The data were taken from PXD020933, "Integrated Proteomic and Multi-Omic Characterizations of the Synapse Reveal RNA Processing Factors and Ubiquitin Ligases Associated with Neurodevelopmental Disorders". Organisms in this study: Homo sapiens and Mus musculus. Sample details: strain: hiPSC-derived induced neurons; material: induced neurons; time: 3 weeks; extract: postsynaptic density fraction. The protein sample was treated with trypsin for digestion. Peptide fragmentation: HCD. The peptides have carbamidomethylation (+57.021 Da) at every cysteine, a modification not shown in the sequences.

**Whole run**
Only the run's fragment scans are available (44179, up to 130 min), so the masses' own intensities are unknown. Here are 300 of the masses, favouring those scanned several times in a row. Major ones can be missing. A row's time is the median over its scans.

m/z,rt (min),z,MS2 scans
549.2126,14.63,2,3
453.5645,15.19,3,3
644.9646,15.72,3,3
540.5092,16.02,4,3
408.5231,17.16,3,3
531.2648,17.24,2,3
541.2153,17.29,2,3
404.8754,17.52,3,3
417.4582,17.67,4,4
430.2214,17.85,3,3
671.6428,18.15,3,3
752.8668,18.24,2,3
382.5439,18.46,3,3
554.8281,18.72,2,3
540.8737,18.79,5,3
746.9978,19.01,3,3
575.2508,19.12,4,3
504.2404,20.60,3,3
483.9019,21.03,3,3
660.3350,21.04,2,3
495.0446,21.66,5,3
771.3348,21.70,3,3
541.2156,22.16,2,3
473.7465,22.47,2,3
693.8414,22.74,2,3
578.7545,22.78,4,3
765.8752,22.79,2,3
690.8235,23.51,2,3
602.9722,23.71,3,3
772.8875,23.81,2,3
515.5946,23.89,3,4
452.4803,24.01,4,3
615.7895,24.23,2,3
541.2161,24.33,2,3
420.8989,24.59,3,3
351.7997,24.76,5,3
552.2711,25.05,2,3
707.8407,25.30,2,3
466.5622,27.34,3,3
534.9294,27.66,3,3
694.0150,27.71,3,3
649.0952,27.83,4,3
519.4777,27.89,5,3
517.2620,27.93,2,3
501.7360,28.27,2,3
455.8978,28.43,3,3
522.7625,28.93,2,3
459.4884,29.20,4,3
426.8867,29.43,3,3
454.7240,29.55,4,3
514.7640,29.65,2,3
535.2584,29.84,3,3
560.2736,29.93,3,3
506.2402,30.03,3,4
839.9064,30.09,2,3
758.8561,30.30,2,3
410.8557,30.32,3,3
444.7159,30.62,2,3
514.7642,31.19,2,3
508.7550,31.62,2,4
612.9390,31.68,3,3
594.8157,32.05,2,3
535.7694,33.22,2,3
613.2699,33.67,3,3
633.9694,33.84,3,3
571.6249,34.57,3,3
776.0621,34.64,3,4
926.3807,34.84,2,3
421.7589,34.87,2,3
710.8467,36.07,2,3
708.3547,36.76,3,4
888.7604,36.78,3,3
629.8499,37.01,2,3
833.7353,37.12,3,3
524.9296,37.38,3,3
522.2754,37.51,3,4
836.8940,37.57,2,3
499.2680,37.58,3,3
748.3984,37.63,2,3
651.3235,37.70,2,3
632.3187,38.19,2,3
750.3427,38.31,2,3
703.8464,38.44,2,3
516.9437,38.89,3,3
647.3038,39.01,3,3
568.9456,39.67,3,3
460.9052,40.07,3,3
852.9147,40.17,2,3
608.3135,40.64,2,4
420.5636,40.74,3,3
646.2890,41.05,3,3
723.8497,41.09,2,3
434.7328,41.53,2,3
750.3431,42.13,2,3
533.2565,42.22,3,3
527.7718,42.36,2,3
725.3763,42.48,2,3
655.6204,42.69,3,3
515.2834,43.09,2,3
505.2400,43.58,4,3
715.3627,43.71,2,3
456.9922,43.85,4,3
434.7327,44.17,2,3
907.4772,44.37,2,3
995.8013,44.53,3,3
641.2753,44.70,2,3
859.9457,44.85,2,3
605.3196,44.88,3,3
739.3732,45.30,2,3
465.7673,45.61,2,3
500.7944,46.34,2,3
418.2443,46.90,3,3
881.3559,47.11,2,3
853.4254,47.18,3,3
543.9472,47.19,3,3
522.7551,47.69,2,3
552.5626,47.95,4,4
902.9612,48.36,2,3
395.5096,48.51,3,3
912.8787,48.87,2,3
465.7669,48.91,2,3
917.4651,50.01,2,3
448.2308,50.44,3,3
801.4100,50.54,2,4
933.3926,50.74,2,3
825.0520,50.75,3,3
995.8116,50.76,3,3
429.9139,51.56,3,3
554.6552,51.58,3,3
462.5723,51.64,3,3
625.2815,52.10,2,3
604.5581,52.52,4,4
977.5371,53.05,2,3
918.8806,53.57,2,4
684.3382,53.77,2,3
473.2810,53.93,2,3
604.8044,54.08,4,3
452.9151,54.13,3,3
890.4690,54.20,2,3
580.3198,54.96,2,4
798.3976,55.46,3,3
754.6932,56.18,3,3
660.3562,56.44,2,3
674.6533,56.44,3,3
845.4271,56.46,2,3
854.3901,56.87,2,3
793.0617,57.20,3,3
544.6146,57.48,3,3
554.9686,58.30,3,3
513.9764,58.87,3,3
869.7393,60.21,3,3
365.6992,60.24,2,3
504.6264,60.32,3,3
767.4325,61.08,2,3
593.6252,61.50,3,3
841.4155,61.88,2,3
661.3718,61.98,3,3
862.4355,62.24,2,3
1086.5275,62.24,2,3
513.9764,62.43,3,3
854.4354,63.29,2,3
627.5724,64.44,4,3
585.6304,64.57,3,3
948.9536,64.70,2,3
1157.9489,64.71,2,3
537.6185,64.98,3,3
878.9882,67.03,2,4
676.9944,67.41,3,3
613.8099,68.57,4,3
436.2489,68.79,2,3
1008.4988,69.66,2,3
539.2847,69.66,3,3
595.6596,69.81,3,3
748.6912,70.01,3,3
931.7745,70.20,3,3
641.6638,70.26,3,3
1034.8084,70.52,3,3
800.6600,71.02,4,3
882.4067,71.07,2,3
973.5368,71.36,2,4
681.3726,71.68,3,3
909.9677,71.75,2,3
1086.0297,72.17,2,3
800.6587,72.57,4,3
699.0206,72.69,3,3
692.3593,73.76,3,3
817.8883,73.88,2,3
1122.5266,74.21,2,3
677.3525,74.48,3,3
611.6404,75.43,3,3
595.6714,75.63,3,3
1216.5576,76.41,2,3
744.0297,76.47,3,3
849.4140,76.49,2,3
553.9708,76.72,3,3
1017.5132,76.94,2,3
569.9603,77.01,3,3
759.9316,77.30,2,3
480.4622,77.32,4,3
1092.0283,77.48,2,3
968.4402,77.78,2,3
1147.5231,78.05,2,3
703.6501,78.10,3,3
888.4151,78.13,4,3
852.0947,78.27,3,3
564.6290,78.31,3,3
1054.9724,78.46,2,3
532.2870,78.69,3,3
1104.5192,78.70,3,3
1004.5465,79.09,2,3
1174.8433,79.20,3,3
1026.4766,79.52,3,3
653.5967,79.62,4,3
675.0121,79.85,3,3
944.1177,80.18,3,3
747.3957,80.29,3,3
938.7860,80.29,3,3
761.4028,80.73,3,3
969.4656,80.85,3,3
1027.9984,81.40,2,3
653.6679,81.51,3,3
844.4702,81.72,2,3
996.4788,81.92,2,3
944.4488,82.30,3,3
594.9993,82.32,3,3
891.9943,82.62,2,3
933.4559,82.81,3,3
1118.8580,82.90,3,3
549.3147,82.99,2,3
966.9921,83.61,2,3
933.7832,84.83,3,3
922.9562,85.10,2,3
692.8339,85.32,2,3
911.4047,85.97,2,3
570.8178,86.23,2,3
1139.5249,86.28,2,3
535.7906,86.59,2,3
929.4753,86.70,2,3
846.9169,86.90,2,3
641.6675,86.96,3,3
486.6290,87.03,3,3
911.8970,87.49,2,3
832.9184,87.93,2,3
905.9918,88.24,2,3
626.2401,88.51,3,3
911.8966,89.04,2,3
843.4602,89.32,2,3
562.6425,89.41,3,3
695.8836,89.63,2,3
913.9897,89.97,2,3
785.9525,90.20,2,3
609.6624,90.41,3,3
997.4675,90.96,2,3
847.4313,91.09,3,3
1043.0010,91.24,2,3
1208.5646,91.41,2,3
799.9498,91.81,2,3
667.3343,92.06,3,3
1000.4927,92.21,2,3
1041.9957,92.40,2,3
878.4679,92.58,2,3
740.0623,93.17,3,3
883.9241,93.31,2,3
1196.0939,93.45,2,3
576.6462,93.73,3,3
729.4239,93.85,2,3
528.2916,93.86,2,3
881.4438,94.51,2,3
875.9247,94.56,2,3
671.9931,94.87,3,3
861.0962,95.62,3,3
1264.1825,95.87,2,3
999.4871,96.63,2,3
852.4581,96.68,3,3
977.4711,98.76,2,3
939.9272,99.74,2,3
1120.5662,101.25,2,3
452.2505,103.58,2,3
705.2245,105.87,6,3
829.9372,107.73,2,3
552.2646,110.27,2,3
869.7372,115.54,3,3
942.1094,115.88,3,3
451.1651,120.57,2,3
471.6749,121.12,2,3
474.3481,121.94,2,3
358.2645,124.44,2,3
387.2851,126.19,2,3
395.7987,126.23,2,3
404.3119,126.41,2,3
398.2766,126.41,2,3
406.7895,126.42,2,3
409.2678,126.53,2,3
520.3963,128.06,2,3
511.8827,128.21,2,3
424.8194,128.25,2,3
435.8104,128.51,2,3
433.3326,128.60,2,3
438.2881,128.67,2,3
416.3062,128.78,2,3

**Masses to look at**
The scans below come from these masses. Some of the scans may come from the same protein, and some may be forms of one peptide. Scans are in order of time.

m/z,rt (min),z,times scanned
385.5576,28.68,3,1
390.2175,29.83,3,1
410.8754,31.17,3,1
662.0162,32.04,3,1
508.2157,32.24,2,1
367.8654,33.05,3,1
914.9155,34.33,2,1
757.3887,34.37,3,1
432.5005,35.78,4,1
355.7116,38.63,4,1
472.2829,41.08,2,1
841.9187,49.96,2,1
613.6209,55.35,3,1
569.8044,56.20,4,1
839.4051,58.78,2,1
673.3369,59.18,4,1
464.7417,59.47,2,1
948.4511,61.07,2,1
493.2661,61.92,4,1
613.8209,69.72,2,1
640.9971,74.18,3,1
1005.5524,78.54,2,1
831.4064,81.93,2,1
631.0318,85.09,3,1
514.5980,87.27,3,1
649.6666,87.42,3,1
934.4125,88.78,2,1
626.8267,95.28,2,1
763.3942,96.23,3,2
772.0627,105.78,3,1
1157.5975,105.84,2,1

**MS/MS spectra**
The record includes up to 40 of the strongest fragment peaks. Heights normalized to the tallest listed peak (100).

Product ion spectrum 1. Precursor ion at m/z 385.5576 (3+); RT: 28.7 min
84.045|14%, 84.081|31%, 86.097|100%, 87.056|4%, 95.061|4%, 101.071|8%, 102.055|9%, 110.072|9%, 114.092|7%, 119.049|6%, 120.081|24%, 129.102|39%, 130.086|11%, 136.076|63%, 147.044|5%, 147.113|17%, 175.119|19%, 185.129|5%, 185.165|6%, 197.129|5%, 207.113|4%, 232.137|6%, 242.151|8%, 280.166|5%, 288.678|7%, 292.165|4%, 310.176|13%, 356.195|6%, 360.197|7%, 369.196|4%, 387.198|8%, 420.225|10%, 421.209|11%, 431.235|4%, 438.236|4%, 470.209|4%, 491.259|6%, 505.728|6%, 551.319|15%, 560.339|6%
ID: YKQALLQYK (very high)
Source protein: Peptidyl-prolyl cis-trans isomerase FKBP4 (FKBP4, Q02790)
Peak annotations: 84.045 = Imm-Q-NH3, 84.081 = Imm-K-NH3, 86.097 = Imm-L/I, 101.071 = Imm-Q, 129.102 = y1-H2O, 130.086 = y1-NH3, 136.076 = Imm-Y, 147.113 = y1, 185.129 = internal AL, 242.151 = internal LQ, 292.165 = b2, 310.176 = y2, 420.225 = b3, 421.209 = y3-NH3, 438.236 = y3, 491.259 = b4, 551.319 = y4

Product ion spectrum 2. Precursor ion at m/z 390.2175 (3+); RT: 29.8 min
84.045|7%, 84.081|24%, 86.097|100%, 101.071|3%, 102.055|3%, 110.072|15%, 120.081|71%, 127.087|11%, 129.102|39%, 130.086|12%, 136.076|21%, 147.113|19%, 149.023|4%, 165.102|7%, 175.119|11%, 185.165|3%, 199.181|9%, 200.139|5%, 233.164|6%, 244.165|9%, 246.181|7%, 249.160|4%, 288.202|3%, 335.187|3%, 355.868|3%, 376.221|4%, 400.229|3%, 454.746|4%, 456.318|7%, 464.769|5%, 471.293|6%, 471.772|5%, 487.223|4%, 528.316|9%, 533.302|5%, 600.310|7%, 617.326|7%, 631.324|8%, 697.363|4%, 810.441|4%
ID: FLYKGEGLNK (high)
Source protein: Cytohesin-1 (CYTH1, Q15438) (or a close relative)
Peak annotations: 84.045 = Imm-E-H2O, 84.081 = Imm-K-NH3, 86.097 = Imm-L/I, 102.055 = Imm-E, 120.081 = Imm-F, 129.102 = y1-H2O, 130.086 = y1-NH3, 136.076 = Imm-Y, 147.113 = y1, 233.164 = a2, 454.746 = b8^2+, 600.310 = y6-NH3, 617.326 = y6

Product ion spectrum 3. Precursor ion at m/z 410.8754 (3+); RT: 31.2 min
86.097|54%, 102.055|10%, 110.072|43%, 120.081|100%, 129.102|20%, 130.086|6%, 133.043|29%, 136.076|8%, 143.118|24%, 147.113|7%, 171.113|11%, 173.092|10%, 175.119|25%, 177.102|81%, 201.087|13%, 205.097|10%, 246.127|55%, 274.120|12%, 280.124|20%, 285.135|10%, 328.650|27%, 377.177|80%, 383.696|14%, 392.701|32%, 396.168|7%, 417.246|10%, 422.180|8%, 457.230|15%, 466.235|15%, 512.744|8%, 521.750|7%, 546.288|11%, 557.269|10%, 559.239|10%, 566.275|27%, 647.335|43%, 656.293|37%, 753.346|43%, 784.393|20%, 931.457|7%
ID: VAEFHTELER (very high)
Source protein: 26S proteasome non-ATPase regulatory subunit 8 (PSMD8, P48556)
Peak annotations: 86.097 = Imm-L/I, 102.055 = Imm-E, 110.072 = Imm-H, 120.081 = Imm-F, 143.118 = a2, 171.113 = b2, 173.092 = internal AE-CO, 175.119 = y1, 201.087 = internal AE, 285.135 = internal FH, 383.696 = y6-H2O^2+, 392.701 = y6^2+, 417.246 = y3, 457.230 = y7-H2O^2+, 466.235 = y7^2+, 521.750 = y8-H2O^2+, 546.288 = y4, 557.269 = y9-H2O^2+, 566.275 = y9^2+, 647.335 = y5, 784.393 = y6, 931.457 = y7
Another precursor seems to contribute: GFCLPPHCSR, 3+, precursor 410.86. Ions: 205.097 = b2, 422.180 = y3, 559.239 = y4, 656.293 = y5, 753.346 = y6

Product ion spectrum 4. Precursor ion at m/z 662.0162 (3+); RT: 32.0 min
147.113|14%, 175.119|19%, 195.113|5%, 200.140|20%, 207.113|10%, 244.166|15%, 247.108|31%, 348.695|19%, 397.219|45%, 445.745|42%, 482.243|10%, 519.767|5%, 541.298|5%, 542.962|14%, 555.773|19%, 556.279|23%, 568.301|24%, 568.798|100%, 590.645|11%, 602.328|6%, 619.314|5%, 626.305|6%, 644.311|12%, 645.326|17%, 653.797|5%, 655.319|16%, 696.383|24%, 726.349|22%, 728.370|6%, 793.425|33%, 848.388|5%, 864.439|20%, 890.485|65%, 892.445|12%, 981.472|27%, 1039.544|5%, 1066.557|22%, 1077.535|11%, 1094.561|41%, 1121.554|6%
ID: ARPAGSDAPSALPPPAAGQPR (high)
Source protein: Serine/threonine-protein kinase 32C (STK32C, Q86UX6)
Peak annotations: 175.119 = y1, 195.113 = internal PP, 348.695 = y7^2+, 397.219 = y8^2+, 445.745 = y9^2+, 482.243 = b11-H2O^2+, 655.319 = b7, 696.383 = y7, 726.349 = b8, 793.425 = y8, 890.485 = y9, 981.472 = b11, 1066.557 = a12, 1077.535 = b12-NH3, 1094.561 = b12

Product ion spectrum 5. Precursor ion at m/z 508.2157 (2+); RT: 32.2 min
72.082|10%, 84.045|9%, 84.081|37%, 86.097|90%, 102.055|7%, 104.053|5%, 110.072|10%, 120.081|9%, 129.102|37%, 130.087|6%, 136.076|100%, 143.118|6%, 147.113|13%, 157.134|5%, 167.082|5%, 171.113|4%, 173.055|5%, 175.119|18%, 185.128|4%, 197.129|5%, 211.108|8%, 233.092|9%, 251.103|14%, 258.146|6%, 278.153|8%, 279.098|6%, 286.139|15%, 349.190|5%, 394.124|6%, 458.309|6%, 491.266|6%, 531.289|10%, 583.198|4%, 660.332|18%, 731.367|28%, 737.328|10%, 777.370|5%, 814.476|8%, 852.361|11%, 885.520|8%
ID: YDDMAAAMK (very high)
Source protein: 14-3-3 protein gamma (YWHAG, P61981) (or a close relative)
Peak annotations: 84.081 = Imm-K-NH3, 104.053 = Imm-M, 129.102 = y1-H2O, 130.087 = y1-NH3, 136.076 = Imm-Y, 147.113 = y1, 251.103 = a2, 278.153 = y2, 279.098 = b2, 349.190 = y3, 394.124 = b3, 491.266 = y5, 737.328 = y7, 852.361 = y8
Another precursor seems to contribute: DGLAEEVQR, 2+, precursor 508.75. Ions: 173.055 = b2, 175.119 = y1, 286.139 = b3, 531.289 = y4, 660.332 = y5, 731.367 = y6

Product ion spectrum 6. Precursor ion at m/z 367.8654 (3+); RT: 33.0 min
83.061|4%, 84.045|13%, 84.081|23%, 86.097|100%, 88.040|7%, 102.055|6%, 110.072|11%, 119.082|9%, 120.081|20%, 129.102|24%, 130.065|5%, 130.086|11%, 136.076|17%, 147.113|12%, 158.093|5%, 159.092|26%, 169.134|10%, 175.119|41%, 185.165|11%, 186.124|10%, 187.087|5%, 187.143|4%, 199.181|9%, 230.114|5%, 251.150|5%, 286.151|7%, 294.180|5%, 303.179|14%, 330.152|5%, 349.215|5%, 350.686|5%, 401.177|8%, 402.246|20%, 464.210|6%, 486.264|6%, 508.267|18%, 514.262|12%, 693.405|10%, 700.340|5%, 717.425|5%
ID: DRELWVQR (very high)
Source protein: Ubiquitin-fold modifier-conjugating enzyme 1 (UFC1, Q9Y3C8)
Peak annotations: 84.045 = Imm-E-H2O, 86.097 = Imm-L/I, 88.040 = a1, 102.055 = Imm-E, 158.093 = y1-NH3, 159.092 = Imm-W, 175.119 = y1, 286.151 = y2-NH3, 303.179 = y2, 401.177 = b3, 402.246 = y3, 486.264 = a4, 514.262 = b4, 700.340 = b5

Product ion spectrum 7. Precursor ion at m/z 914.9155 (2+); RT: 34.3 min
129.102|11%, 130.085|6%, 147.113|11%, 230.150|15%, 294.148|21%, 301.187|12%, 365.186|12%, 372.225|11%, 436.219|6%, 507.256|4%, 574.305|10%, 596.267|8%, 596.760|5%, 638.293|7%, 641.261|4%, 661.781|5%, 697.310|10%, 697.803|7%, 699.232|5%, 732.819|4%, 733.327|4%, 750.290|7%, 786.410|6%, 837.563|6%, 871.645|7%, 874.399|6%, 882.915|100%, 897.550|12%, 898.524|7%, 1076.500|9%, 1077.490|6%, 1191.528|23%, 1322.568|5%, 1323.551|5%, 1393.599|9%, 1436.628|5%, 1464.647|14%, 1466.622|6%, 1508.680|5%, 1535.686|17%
ID: LAEQAERYDDMAAAM[Oxidation]K (high)
Source protein: 14-3-3 protein gamma (YWHAG, P61981) (or a close relative)
Peak annotations: 129.102 = y1-H2O, 130.085 = y1-NH3, 147.113 = y1, 230.150 = y2-CH4SO, 294.148 = y2, 301.187 = y3-CH4SO, 365.186 = y3, 372.225 = y4-CH4SO, 436.219 = y4, 507.256 = y5, 574.305 = y6-CH4SO, 596.267 = b10^2+, 638.293 = y6, 661.781 = b11^2+, 697.310 = b12^2+, 732.819 = b13^2+, 733.327 = b13^2+ isotope, 882.915 = parent-CH4SO^2+, 1076.500 = b9, 1191.528 = b10, 1322.568 = b11, 1393.599 = b12, 1464.647 = b13, 1535.686 = b14

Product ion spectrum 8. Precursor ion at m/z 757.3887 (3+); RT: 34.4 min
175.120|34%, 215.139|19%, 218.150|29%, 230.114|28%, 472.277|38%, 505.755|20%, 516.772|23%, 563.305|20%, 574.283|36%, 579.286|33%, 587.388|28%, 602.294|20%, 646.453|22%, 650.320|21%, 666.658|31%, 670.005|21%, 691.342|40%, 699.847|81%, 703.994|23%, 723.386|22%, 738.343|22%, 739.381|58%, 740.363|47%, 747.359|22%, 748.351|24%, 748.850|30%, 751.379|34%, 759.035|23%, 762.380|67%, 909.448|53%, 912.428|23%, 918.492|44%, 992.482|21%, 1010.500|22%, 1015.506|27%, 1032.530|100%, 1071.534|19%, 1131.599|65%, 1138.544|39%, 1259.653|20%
ID: KTCTTVAFTQVNSEDKGALAK as its M+1 isotope (high)
Source protein: Large ribosomal subunit protein eL8 (RPL7A, P62424)
Peak annotations: 218.150 = y2, 230.114 = internal TQ, 505.755 = b9^2+, 516.772 = y10^2+, 587.388 = y6, 691.342 = b6, 751.379 = parent-NH3^3+, 762.380 = b7, 909.448 = b8, 918.492 = y9, 992.482 = b9-H2O, 1010.500 = b9, 1015.506 = y10-NH3, 1032.530 = y10, 1131.599 = y11, 1138.544 = b10, 1259.653 = y12

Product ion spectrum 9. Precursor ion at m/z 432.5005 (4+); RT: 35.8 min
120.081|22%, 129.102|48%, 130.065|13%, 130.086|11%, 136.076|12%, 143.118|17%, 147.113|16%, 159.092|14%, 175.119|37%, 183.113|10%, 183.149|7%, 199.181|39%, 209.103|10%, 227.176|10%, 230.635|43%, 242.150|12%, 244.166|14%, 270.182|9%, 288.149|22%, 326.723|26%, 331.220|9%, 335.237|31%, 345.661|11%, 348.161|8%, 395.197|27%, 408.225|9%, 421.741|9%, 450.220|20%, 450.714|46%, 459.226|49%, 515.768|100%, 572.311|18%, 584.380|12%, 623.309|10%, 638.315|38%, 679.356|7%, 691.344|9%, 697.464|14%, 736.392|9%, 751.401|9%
ID: KGATLLLIQDQEELR (high)
Source protein: Killer cell lectin-like receptor subfamily B member 1C (Klrb1c, P27814, Mus musculus) (or a close relative)
Peak annotations: 120.081 = b3-H2O^2+, 175.119 = y1, 395.197 = y6^2+, 450.220 = y7-H2O^2+, 450.714 = y7-NH3^2+, 459.226 = y7^2+, 515.768 = y8^2+, 572.311 = y9^2+, 584.380 = b6, 697.464 = b7

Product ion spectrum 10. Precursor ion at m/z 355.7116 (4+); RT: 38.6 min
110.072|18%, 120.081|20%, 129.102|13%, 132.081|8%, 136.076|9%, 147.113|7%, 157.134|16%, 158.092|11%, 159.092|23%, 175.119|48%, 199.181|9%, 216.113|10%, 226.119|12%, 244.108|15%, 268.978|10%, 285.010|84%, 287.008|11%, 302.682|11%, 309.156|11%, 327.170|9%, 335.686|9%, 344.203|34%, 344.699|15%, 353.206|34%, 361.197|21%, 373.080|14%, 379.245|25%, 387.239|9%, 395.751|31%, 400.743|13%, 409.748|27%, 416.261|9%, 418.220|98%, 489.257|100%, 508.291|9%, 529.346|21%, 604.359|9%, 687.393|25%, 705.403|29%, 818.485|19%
ID: KIHPQTIIAGWR (very high)
Source protein: T-complex protein 1 subunit beta (CCT2, P78371)
Peak annotations: 110.072 = Imm-H, 158.092 = y1-NH3, 159.092 = Imm-W, 175.119 = y1, 216.113 = internal GW-CO, 226.119 = internal PQ, 244.108 = internal GW, 302.682 = b5^2+, 344.203 = b6-H2O^2+, 353.206 = b6^2+, 361.197 = y2, 379.245 = b3, 400.743 = b7-H2O^2+, 409.748 = b7^2+, 418.220 = y3, 489.257 = y4, 604.359 = b5, 687.393 = b6-H2O, 705.403 = b6, 818.485 = b7

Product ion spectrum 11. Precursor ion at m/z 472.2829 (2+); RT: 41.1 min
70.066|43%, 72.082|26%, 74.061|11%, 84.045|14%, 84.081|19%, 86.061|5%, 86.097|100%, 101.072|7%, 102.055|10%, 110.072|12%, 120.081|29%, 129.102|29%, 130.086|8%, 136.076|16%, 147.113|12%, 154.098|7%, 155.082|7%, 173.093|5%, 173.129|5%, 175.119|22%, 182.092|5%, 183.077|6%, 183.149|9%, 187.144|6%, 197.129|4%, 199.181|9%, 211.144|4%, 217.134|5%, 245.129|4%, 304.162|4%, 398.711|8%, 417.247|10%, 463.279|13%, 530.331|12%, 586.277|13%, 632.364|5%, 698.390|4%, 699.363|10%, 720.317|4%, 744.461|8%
ID: QATLLLER (very high)
Source protein: Gasdermin-E (GSDME, O60443)
Peak annotations: 74.061 = Imm-T, 84.045 = Imm-E-H2O, 86.097 = Imm-L/I, 101.072 = a1, 102.055 = Imm-E, 175.119 = y1, 182.092 = b2-H2O, 183.077 = b2-NH3, 304.162 = y2, 417.247 = y3, 463.279 = parent-H2O^2+, 530.331 = y4, 744.461 = y6

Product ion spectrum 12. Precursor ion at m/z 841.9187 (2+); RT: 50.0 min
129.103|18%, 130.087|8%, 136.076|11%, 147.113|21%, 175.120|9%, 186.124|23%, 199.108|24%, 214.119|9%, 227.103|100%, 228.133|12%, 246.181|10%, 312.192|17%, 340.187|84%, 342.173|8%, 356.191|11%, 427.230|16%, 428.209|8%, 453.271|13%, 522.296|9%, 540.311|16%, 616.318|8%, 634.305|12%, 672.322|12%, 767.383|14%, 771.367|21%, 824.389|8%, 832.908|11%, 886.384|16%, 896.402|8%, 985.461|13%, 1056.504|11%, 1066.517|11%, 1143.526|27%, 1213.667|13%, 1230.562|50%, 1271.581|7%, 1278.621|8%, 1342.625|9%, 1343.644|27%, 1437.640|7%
ID: [Delta:H(2)C(2)]-EALLSSAVDHGSDEVK (high)
Source protein: T-complex protein 1 subunit beta (CCT2, P78371)
Peak annotations: 129.103 = y1-H2O, 130.087 = y1-NH3, 147.113 = y1, 199.108 = a2, 227.103 = b2, 246.181 = y2, 312.192 = a3, 340.187 = b3, 453.271 = b4, 522.296 = b5-H2O, 634.305 = y6, 672.322 = y13^2+, 771.367 = y7, 832.908 = parent-H2O^2+, 886.384 = y8, 985.461 = y9, 1056.504 = y10, 1143.526 = y11, 1230.562 = y12, 1343.644 = y13, 1437.640 = b14

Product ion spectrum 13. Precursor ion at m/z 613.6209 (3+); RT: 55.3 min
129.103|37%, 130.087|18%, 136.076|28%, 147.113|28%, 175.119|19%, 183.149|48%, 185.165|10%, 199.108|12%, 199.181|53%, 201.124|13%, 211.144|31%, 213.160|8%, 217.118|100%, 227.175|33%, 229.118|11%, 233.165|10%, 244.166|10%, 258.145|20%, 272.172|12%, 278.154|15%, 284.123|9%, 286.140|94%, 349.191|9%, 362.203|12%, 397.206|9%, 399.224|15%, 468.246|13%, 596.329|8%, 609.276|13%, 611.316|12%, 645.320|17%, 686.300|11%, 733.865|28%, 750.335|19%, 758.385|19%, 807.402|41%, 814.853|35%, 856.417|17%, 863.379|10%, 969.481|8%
ID: [Delta:H(2)C(2)]-LAEQAERYDDMAAAMK (very low)
Source protein: 14-3-3 protein gamma (YWHAG, P61981) (or a close relative), if the peptide is right
Peak annotations: 129.103 = y1-H2O, 130.087 = y1-NH3, 136.076 = Imm-Y, 147.113 = y1, 183.149 = a2, 211.144 = b2, 278.154 = y2, 349.191 = y3, 468.246 = b4, 609.276 = b10^2+, 686.300 = y12^2+, 750.335 = y13^2+, 807.402 = b7-NH3, 814.853 = y14^2+, 969.481 = b8-H2O

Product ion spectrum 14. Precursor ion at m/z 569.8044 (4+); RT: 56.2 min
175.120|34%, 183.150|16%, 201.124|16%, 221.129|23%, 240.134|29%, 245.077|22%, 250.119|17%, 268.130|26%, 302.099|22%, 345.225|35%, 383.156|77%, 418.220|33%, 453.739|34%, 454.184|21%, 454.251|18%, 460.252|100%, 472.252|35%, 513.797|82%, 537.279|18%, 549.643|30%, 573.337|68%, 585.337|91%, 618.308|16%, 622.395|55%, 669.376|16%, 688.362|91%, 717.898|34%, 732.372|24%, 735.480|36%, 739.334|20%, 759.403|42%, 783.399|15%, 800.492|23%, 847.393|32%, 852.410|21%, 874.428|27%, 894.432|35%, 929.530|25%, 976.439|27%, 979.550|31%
ID: KIKVDEFVTHNLSFDEINK (low)
Source protein: Alcohol dehydrogenase class-3 (ADH5, P11766), if the peptide is right
Peak annotations: 618.308 = y5, 759.403 = parent^3+, 852.410 = y7

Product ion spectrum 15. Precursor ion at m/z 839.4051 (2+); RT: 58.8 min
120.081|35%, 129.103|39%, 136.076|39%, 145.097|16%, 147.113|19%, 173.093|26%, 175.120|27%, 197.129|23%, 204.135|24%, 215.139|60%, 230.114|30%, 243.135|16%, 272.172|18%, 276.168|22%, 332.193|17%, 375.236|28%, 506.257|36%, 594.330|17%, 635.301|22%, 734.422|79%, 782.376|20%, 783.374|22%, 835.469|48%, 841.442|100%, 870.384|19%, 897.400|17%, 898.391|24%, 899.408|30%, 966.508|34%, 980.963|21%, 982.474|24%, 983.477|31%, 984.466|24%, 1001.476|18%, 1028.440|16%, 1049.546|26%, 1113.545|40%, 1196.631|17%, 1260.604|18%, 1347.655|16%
ID: TAGTSFM[Oxidation]MTPYVVTR (high)
Source protein: Mitogen-activated protein kinase 8 (MAPK8, P45983) (or a close relative)
Peak annotations: 120.081 = Imm-F, 136.076 = Imm-Y, 145.097 = a2, 173.093 = b2, 175.120 = y1, 230.114 = b3, 276.168 = y2, 375.236 = y3, 734.422 = y6, 835.469 = y7, 966.508 = y8, 1049.546 = y9-CH4SO, 1113.545 = y9, 1260.604 = y10, 1347.655 = y11

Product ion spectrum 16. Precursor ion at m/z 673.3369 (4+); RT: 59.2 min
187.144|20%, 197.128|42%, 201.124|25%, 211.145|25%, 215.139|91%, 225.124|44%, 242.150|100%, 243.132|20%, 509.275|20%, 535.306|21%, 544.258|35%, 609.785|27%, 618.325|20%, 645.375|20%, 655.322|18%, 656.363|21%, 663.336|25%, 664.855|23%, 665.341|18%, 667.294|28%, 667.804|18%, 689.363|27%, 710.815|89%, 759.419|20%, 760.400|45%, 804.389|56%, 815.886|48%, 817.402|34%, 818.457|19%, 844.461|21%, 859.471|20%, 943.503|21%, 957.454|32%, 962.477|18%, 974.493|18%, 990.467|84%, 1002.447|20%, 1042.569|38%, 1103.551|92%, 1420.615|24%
ID: none found

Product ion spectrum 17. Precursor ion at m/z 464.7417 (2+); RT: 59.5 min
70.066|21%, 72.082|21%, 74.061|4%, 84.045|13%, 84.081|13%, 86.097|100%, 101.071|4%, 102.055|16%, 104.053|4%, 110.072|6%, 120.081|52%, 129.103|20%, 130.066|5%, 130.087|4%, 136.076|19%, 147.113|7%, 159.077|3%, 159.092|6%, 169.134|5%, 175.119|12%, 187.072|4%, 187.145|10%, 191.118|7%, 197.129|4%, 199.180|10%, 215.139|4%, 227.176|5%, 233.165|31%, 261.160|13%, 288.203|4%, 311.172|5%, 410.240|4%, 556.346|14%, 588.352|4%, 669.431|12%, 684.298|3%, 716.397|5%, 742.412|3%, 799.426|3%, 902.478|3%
ID: ELDPEGLR (moderate)
Source protein: Protein OS-9 (Os9, Q8K2C7, Mus musculus), if the peptide is right
Peak annotations: 70.066 = Imm-P, 84.045 = Imm-E-H2O, 86.097 = Imm-L/I, 102.055 = a1, 175.119 = y1, 215.139 = a2, 288.203 = y2, 799.426 = y7

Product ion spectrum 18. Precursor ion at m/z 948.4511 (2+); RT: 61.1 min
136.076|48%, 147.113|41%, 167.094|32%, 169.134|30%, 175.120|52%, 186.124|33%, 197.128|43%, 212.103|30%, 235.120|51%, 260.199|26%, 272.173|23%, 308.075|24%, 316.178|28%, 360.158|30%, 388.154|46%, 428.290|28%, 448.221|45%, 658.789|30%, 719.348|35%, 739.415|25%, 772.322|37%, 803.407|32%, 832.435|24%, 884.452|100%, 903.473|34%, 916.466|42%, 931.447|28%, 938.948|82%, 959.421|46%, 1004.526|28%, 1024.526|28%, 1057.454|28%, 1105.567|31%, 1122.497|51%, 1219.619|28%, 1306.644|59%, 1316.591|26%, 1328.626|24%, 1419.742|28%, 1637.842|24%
ID: HPVSLEQYLMEGSYN[Deamidated]K (very low) or HPVSLEQ[Deamidated]YLMEGSYNK (very low)
Localization is not certain.
Source protein: 26S proteasome non-ATPase regulatory subunit 8 (PSMD8, P48556), if the peptide is right
Peak annotations (top candidate): 136.076 = Imm-Y, 147.113 = y1, 235.120 = b2, 316.178 = b3-H2O

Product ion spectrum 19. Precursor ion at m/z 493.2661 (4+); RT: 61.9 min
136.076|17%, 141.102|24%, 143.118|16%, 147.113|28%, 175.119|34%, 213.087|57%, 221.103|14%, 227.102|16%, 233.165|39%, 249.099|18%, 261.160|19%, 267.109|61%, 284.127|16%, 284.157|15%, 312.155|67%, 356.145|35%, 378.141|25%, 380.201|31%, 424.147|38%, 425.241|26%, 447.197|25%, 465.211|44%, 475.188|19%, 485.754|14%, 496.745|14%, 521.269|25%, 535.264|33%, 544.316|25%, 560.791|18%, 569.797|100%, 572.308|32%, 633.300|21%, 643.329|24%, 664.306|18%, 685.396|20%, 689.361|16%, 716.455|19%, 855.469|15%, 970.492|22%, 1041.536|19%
ID: LFPDVLFPADSEHNKLK (very high)
Source protein: Mitogen-activated protein kinase 8 (MAPK8, P45983)
Peak annotations: 147.113 = y1, 233.165 = a2, 261.160 = b2, 312.155 = internal PDV, 380.201 = y10^3+, 425.241 = internal PDVL, 485.754 = y8^2+, 521.269 = y9^2+, 544.316 = a5, 560.791 = y10-H2O^2+, 569.797 = y10^2+, 572.308 = b5, 643.329 = y11^2+, 685.396 = b6, 855.469 = y7, 970.492 = y8, 1041.536 = y9

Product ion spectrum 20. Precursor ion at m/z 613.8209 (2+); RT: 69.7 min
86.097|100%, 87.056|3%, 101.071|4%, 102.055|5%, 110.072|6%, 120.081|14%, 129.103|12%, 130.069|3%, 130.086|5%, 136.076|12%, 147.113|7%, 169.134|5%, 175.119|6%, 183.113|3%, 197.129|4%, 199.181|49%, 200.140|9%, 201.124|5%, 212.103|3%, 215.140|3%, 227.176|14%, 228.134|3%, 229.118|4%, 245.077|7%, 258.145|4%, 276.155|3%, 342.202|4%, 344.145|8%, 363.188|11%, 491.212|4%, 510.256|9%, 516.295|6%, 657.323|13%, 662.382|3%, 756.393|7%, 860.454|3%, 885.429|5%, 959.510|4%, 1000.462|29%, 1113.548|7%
ID: LLDEVFFSEK (very high)
Source protein: Proteasome subunit alpha type-4 (PSMA4, P25789)
Peak annotations: 86.097 = Imm-L/I, 102.055 = Imm-E, 120.081 = Imm-F, 129.103 = y1-H2O, 130.086 = y1-NH3, 147.113 = y1, 199.181 = a2, 201.124 = internal LD-CO, 227.176 = b2, 229.118 = internal LD, 245.077 = internal DE, 258.145 = y2-H2O, 276.155 = y2, 342.202 = b3, 344.145 = internal DEV, 363.188 = y3, 491.212 = internal DEVF, 510.256 = y4, 657.323 = y5, 756.393 = y6, 885.429 = y7, 1000.462 = y8, 1113.548 = y9

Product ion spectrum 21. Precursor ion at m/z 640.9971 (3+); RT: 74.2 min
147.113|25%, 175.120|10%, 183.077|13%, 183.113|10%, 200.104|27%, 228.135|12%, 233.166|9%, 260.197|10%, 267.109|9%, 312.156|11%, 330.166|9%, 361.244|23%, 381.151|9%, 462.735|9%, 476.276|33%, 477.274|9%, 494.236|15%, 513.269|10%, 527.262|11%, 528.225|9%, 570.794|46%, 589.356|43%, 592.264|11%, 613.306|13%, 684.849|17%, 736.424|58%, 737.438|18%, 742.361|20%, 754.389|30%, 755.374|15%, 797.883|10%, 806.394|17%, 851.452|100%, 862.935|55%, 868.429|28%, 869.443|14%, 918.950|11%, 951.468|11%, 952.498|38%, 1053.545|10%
ID: LNEHFLNTTDFLDTIK (very high)
Source protein: Isocitrate dehydrogenase [NADP], mitochondrial (IDH2, P48735)
Peak annotations: 147.113 = y1, 228.135 = b2, 260.197 = y2, 267.109 = internal EH, 312.156 = internal LDT-H2O, 330.166 = internal LDT, 361.244 = y3, 381.151 = internal NEH, 476.276 = y4, 494.236 = b4, 527.262 = internal EHFL, 528.225 = internal NEHF, 589.356 = y5, 736.424 = y6, 754.389 = b6, 851.452 = y7, 868.429 = b7, 951.468 = b8-H2O, 952.498 = y8, 1053.545 = y9

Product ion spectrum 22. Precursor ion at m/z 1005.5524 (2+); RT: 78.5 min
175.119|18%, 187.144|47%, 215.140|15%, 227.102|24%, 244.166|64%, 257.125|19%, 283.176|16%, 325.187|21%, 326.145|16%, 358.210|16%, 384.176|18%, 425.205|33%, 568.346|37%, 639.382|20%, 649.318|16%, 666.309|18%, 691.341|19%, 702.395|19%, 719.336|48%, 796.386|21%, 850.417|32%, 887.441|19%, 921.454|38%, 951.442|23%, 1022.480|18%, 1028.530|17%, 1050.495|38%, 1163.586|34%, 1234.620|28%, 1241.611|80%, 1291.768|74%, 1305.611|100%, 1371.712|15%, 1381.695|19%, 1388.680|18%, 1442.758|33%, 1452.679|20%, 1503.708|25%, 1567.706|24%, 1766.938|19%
ID: no reliable match

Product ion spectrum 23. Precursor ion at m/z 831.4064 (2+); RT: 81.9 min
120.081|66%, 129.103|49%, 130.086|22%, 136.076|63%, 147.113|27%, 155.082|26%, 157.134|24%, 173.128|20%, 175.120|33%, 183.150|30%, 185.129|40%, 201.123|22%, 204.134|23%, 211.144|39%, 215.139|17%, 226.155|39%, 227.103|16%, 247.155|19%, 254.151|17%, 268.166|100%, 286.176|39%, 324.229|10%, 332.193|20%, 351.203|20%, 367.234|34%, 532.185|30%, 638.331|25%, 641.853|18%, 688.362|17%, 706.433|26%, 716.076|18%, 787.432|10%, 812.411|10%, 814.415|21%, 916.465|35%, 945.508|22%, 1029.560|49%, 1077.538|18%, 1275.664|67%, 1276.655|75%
ID: no confident match

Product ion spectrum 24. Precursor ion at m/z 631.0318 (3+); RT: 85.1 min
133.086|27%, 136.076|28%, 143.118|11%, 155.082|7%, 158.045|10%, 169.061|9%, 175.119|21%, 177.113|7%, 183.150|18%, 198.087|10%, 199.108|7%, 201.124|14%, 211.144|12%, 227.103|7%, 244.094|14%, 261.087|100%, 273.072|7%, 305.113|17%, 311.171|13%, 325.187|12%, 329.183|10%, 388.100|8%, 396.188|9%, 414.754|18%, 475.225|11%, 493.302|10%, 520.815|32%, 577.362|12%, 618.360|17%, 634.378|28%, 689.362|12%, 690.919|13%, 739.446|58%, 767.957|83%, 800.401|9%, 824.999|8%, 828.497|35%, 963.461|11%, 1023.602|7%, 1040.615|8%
ID: EGGLGPLNIPLLADVTRR (high)
Source protein: Peroxiredoxin-2 (PRDX2, P32119)
Peak annotations: 169.061 = b2-H2O, 175.119 = y1, 244.094 = b3, 325.187 = internal PLN, 396.188 = b5-H2O, 520.815 = y9^2+, 577.362 = y10^2+, 634.378 = y11^2+, 690.919 = y12^2+, 739.446 = y13^2+, 767.957 = y14^2+, 1023.602 = y9-NH3, 1040.615 = y9

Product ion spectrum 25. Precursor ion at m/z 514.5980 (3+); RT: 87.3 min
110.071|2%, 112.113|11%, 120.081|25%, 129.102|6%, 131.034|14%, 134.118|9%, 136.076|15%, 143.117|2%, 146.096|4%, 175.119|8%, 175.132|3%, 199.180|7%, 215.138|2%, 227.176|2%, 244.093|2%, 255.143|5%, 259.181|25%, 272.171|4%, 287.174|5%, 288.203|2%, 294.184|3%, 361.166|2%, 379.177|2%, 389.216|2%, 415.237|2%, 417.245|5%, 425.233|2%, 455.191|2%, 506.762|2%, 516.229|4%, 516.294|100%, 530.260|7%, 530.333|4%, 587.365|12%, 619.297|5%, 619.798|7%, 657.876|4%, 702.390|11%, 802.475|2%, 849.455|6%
ID: [Delta:H(2)C(2)]-FLQDYFDGNLKR (high)
Source protein: Protein disulfide-isomerase A3 (PDIA3, P30101)
Peak annotations: 120.081 = Imm-F, 136.076 = Imm-Y, 146.096 = a1, 175.119 = y1, 244.093 = internal QD, 259.181 = a2, 287.174 = b2, 294.184 = y5^2+, 415.237 = b3, 425.233 = y7^2+, 506.762 = y8^2+, 530.260 = b4, 530.333 = y4, 587.365 = y5, 619.297 = y10-H2O^2+, 619.798 = y10-NH3^2+, 702.390 = y6, 849.455 = y7

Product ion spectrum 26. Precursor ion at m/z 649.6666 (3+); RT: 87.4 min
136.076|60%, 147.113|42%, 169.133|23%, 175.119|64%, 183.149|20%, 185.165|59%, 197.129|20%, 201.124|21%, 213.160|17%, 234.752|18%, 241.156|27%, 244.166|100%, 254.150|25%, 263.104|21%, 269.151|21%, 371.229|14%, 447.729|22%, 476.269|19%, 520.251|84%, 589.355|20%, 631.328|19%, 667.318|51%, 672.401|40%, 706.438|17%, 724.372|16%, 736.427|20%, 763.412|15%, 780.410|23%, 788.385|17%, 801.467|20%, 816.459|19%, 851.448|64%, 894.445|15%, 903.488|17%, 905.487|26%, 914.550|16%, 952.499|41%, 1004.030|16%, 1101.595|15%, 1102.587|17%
Against scan 21, this peptide measures about 26.01 Da heavier. The peaks in common include scan 21's y1, y4, y5, y6, y7 and y8. Shifted by that mass: scan 21's b2 to 254.150, b4 to 520.251, b6 to 780.410, b7 to 894.445.
ID: [Delta:H(2)C(2)]-LNEHFLNTTDFLDTIK (high)
Source protein: Isocitrate dehydrogenase [NADP], mitochondrial (IDH2, P48735)
Peak annotations: 147.113 = y1, 254.150 = b2, 447.729 = b7^2+, 476.269 = y4, 520.251 = b4, 589.355 = y5, 667.318 = b5, 736.427 = y6, 780.410 = b6, 851.448 = y7, 894.445 = b7, 952.499 = y8

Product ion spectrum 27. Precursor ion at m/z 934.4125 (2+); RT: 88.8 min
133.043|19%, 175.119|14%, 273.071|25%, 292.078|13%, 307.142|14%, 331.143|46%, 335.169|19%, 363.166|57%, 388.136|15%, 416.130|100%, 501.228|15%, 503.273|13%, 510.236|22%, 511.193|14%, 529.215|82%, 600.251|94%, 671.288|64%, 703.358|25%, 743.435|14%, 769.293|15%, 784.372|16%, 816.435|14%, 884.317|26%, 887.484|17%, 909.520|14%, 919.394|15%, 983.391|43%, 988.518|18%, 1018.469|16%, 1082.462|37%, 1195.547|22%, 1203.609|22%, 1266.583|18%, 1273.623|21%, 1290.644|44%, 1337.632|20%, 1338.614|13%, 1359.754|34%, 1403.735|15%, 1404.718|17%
ID: [Acetyl]-DDDTAVLVIDNGSGM[Oxidation]CK (high)
Source protein: POTE ankyrin domain family member E (POTEE, Q6S8J3) (or a close relative)
Peak annotations: 133.043 = Imm-C(cam), 273.071 = b2, 307.142 = y2, 511.193 = y4, 769.293 = y7, 884.317 = y8, 1195.547 = b11-H2O
Another precursor seems to contribute: AVCMLSNTTAIAEAWAR, 2+, precursor 932.95. Ions: 175.119 = y1, 331.143 = b3, 503.273 = y4, 816.435 = y7, 988.518 = y9, 1203.609 = y11, 1290.644 = y12

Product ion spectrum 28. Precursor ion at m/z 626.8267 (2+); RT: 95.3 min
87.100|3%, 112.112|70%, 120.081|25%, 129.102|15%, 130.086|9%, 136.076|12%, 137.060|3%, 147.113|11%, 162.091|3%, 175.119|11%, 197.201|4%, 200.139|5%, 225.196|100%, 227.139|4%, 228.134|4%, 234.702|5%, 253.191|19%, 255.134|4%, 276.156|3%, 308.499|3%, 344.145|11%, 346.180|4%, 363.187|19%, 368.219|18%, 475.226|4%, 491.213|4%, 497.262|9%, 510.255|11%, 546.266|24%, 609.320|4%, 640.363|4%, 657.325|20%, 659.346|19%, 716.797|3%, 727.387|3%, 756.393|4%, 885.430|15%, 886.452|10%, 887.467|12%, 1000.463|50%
Against scan 20, the neutral mass is about 26.01 Da heavier. Recurring here: scan 20's y1, y2, y3, y4, y5, y6, y7 and y8. Moved by the same mass: that scan's b2 to 253.191, b3 to 368.219.
ID: [Delta:H(2)C(2)]-LLDEVFFSEK (high)
Source protein: Proteasome subunit alpha type-4 (PSMA4, P25789)
Peak annotations: 112.112 = a1, 120.081 = Imm-F, 129.102 = y1-H2O, 130.086 = y1-NH3, 147.113 = y1, 225.196 = a2, 253.191 = b2, 276.156 = y2, 344.145 = internal DEV, 363.187 = y3, 368.219 = b3, 491.213 = internal DEVF, 497.262 = b4, 510.255 = y4, 657.325 = y5, 756.393 = y6, 885.430 = y7, 1000.463 = y8

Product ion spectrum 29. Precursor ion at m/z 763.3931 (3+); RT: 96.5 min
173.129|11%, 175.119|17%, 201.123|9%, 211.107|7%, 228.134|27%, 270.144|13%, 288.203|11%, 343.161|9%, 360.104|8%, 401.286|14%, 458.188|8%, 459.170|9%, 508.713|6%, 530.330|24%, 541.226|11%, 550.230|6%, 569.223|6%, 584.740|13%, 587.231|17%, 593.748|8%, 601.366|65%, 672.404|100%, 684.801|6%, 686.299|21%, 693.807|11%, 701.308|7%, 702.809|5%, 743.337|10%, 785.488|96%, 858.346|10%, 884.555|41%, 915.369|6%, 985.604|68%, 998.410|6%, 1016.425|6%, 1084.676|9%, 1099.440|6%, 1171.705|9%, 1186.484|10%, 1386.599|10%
ID: VQDDEVGDGTTSVTVLAAELLR (very high)
Source protein: T-complex protein 1 subunit beta (CCT2, P78371)
Peak annotations: 173.129 = internal VT-CO, 175.119 = y1, 201.123 = internal VT, 211.107 = b2-NH3, 228.134 = b2, 288.203 = y2, 343.161 = b3, 360.104 = internal DDE, 401.286 = y3, 458.188 = b4, 459.170 = internal DDEV, 530.330 = y4, 569.223 = b5-H2O, 587.231 = b5, 601.366 = y5, 672.404 = y6, 686.299 = b6, 785.488 = y7, 858.346 = b8, 884.555 = y8, 915.369 = b9, 985.604 = y9, 998.410 = b10-H2O, 1016.425 = b10, 1084.676 = y10, 1171.705 = y11, 1186.484 = b12-H2O, 1386.599 = b14-H2O

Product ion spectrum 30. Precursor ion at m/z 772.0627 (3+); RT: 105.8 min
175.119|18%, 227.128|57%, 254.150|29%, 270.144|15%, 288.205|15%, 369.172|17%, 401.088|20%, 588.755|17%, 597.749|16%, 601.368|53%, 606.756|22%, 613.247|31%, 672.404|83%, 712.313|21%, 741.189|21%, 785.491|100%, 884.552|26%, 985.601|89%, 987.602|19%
Compared with scan 29, the neutral mass is about 26.01 Da heavier. Shared peaks include scan 29's y1, y2, y5, y6, y7, y8 and y9. Shifted by that mass: that scan's b2 to 254.150, b3 to 369.172, b5 to 613.247, b6 to 712.313.
ID: [Delta:H(2)C(2)]-VQDDEVGDGTTSVTVLAAELLR (high)
Source protein: T-complex protein 1 subunit beta (CCT2, P78371)
Peak annotations: 175.119 = y1, 254.150 = b2, 288.205 = y2, 369.172 = b3, 601.368 = y5, 613.247 = b5, 672.404 = y6, 712.313 = b6, 785.491 = y7, 884.552 = y8, 985.601 = y9

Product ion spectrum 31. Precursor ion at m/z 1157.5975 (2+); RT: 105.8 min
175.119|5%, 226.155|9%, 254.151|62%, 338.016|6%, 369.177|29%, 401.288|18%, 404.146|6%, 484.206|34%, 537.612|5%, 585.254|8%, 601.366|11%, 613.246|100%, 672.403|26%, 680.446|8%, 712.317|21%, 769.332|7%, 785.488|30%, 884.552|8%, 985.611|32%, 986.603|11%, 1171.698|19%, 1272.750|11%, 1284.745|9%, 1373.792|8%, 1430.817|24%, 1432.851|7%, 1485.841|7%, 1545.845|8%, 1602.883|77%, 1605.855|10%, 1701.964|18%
Same neutral mass as scan 30, at another charge and at about the same time. Shared peaks include scan 30's b5, b6, y1, y5, y6, y7, y8 and y9.
ID: [Delta:H(2)C(2)]-VQDDEVGDGTTSVTVLAAELLR (high)
Source protein: T-complex protein 1 subunit beta (CCT2, P78371)
Peak annotations: 175.119 = y1, 226.155 = a2, 254.151 = b2, 369.177 = b3, 401.288 = y3, 484.206 = b4, 585.254 = a5, 601.366 = y5, 613.246 = b5, 672.403 = y6, 712.317 = b6, 769.332 = b7, 785.488 = y7, 884.552 = y8, 985.611 = y9, 1171.698 = y11, 1272.750 = y12, 1373.792 = y13, 1430.817 = y14, 1545.845 = y15, 1602.883 = y16, 1701.964 = y17

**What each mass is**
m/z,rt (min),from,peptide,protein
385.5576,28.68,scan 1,YKQALLQYK,FKBP4
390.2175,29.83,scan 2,FLYKGEGLNK,CYTH1 (or a close relative)
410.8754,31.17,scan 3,VAEFHTELER,PSMD8
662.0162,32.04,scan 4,ARPAGSDAPSALPPPAAGQPR,STK32C
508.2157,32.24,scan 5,YDDMAAAMK,YWHAG (or a close relative)
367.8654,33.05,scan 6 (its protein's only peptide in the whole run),DRELWVQR,UFC1 (rests on one peptide)
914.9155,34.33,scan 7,LAEQAERYDDMAAAM[Oxidation]K,YWHAG (or a close relative)
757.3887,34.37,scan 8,KTCTTVAFTQVNSEDKGALAK as its M+1 isotope,RPL7A
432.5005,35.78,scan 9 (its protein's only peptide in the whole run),KGATLLLIQDQEELR,Klrb1c (or a close relative) (rests on one peptide)
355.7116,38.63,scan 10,KIHPQTIIAGWR,CCT2
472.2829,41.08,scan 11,QATLLLER,GSDME
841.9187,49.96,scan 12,[Delta:H(2)C(2)]-EALLSSAVDHGSDEVK,CCT2
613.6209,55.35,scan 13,[Delta:H(2)C(2)]-LAEQAERYDDMAAAMK (only a guess),"YWHAG (or a close relative), if the peptide is right"
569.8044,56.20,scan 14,KIKVDEFVTHNLSFDEINK (uncertain),"ADH5, if the peptide is right"
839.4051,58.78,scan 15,TAGTSFM[Oxidation]MTPYVVTR,MAPK8 (or a close relative)
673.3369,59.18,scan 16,not assigned,-
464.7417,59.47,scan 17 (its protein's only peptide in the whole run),ELDPEGLR (uncertain),"Os9, if the peptide is right (rests on one peptide)"
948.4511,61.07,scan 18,HPVSLEQYLMEGSYN[Deamidated]K (only a guess),"PSMD8, if the peptide is right"
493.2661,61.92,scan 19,LFPDVLFPADSEHNKLK,MAPK8
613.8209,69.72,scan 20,LLDEVFFSEK,PSMA4
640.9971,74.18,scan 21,LNEHFLNTTDFLDTIK,IDH2
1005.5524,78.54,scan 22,not assigned,-
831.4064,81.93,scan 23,not assigned,-
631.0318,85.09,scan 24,EGGLGPLNIPLLADVTRR,PRDX2
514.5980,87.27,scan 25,[Delta:H(2)C(2)]-FLQDYFDGNLKR,PDIA3
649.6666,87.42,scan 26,[Delta:H(2)C(2)]-LNEHFLNTTDFLDTIK,IDH2
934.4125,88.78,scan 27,[Acetyl]-DDDTAVLVIDNGSGM[Oxidation]CK,POTEE (or a close relative)
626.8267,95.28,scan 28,[Delta:H(2)C(2)]-LLDEVFFSEK,PSMA4
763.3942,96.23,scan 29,VQDDEVGDGTTSVTVLAAELLR,CCT2
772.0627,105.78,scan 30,[Delta:H(2)C(2)]-VQDDEVGDGTTSVTVLAAELLR,CCT2
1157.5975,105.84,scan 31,[Delta:H(2)C(2)]-VQDDEVGDGTTSVTVLAAELLR,CCT2

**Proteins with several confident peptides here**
- Scans 5 and 7: 2 peptides of 14-3-3 protein gamma (YWHAG, P61981). These scans cover residues 13-28 of its 247 residues. Each could also come from a close relative. Scan 13 may belong here too.
- Scans 10, 12, 29, 30 and 31: 3 peptides of T-complex protein 1 subunit beta (CCT2, P78371). These scans cover residues 90-111, 120-131 and 139-154 of its 535 residues.
- Scans 15 and 19: 2 peptides of Mitogen-activated protein kinase 8 (MAPK8, P45983). These scans cover residues 175-189 and 274-290 of its 427 residues. 1 of the peptides could also come from a close relative.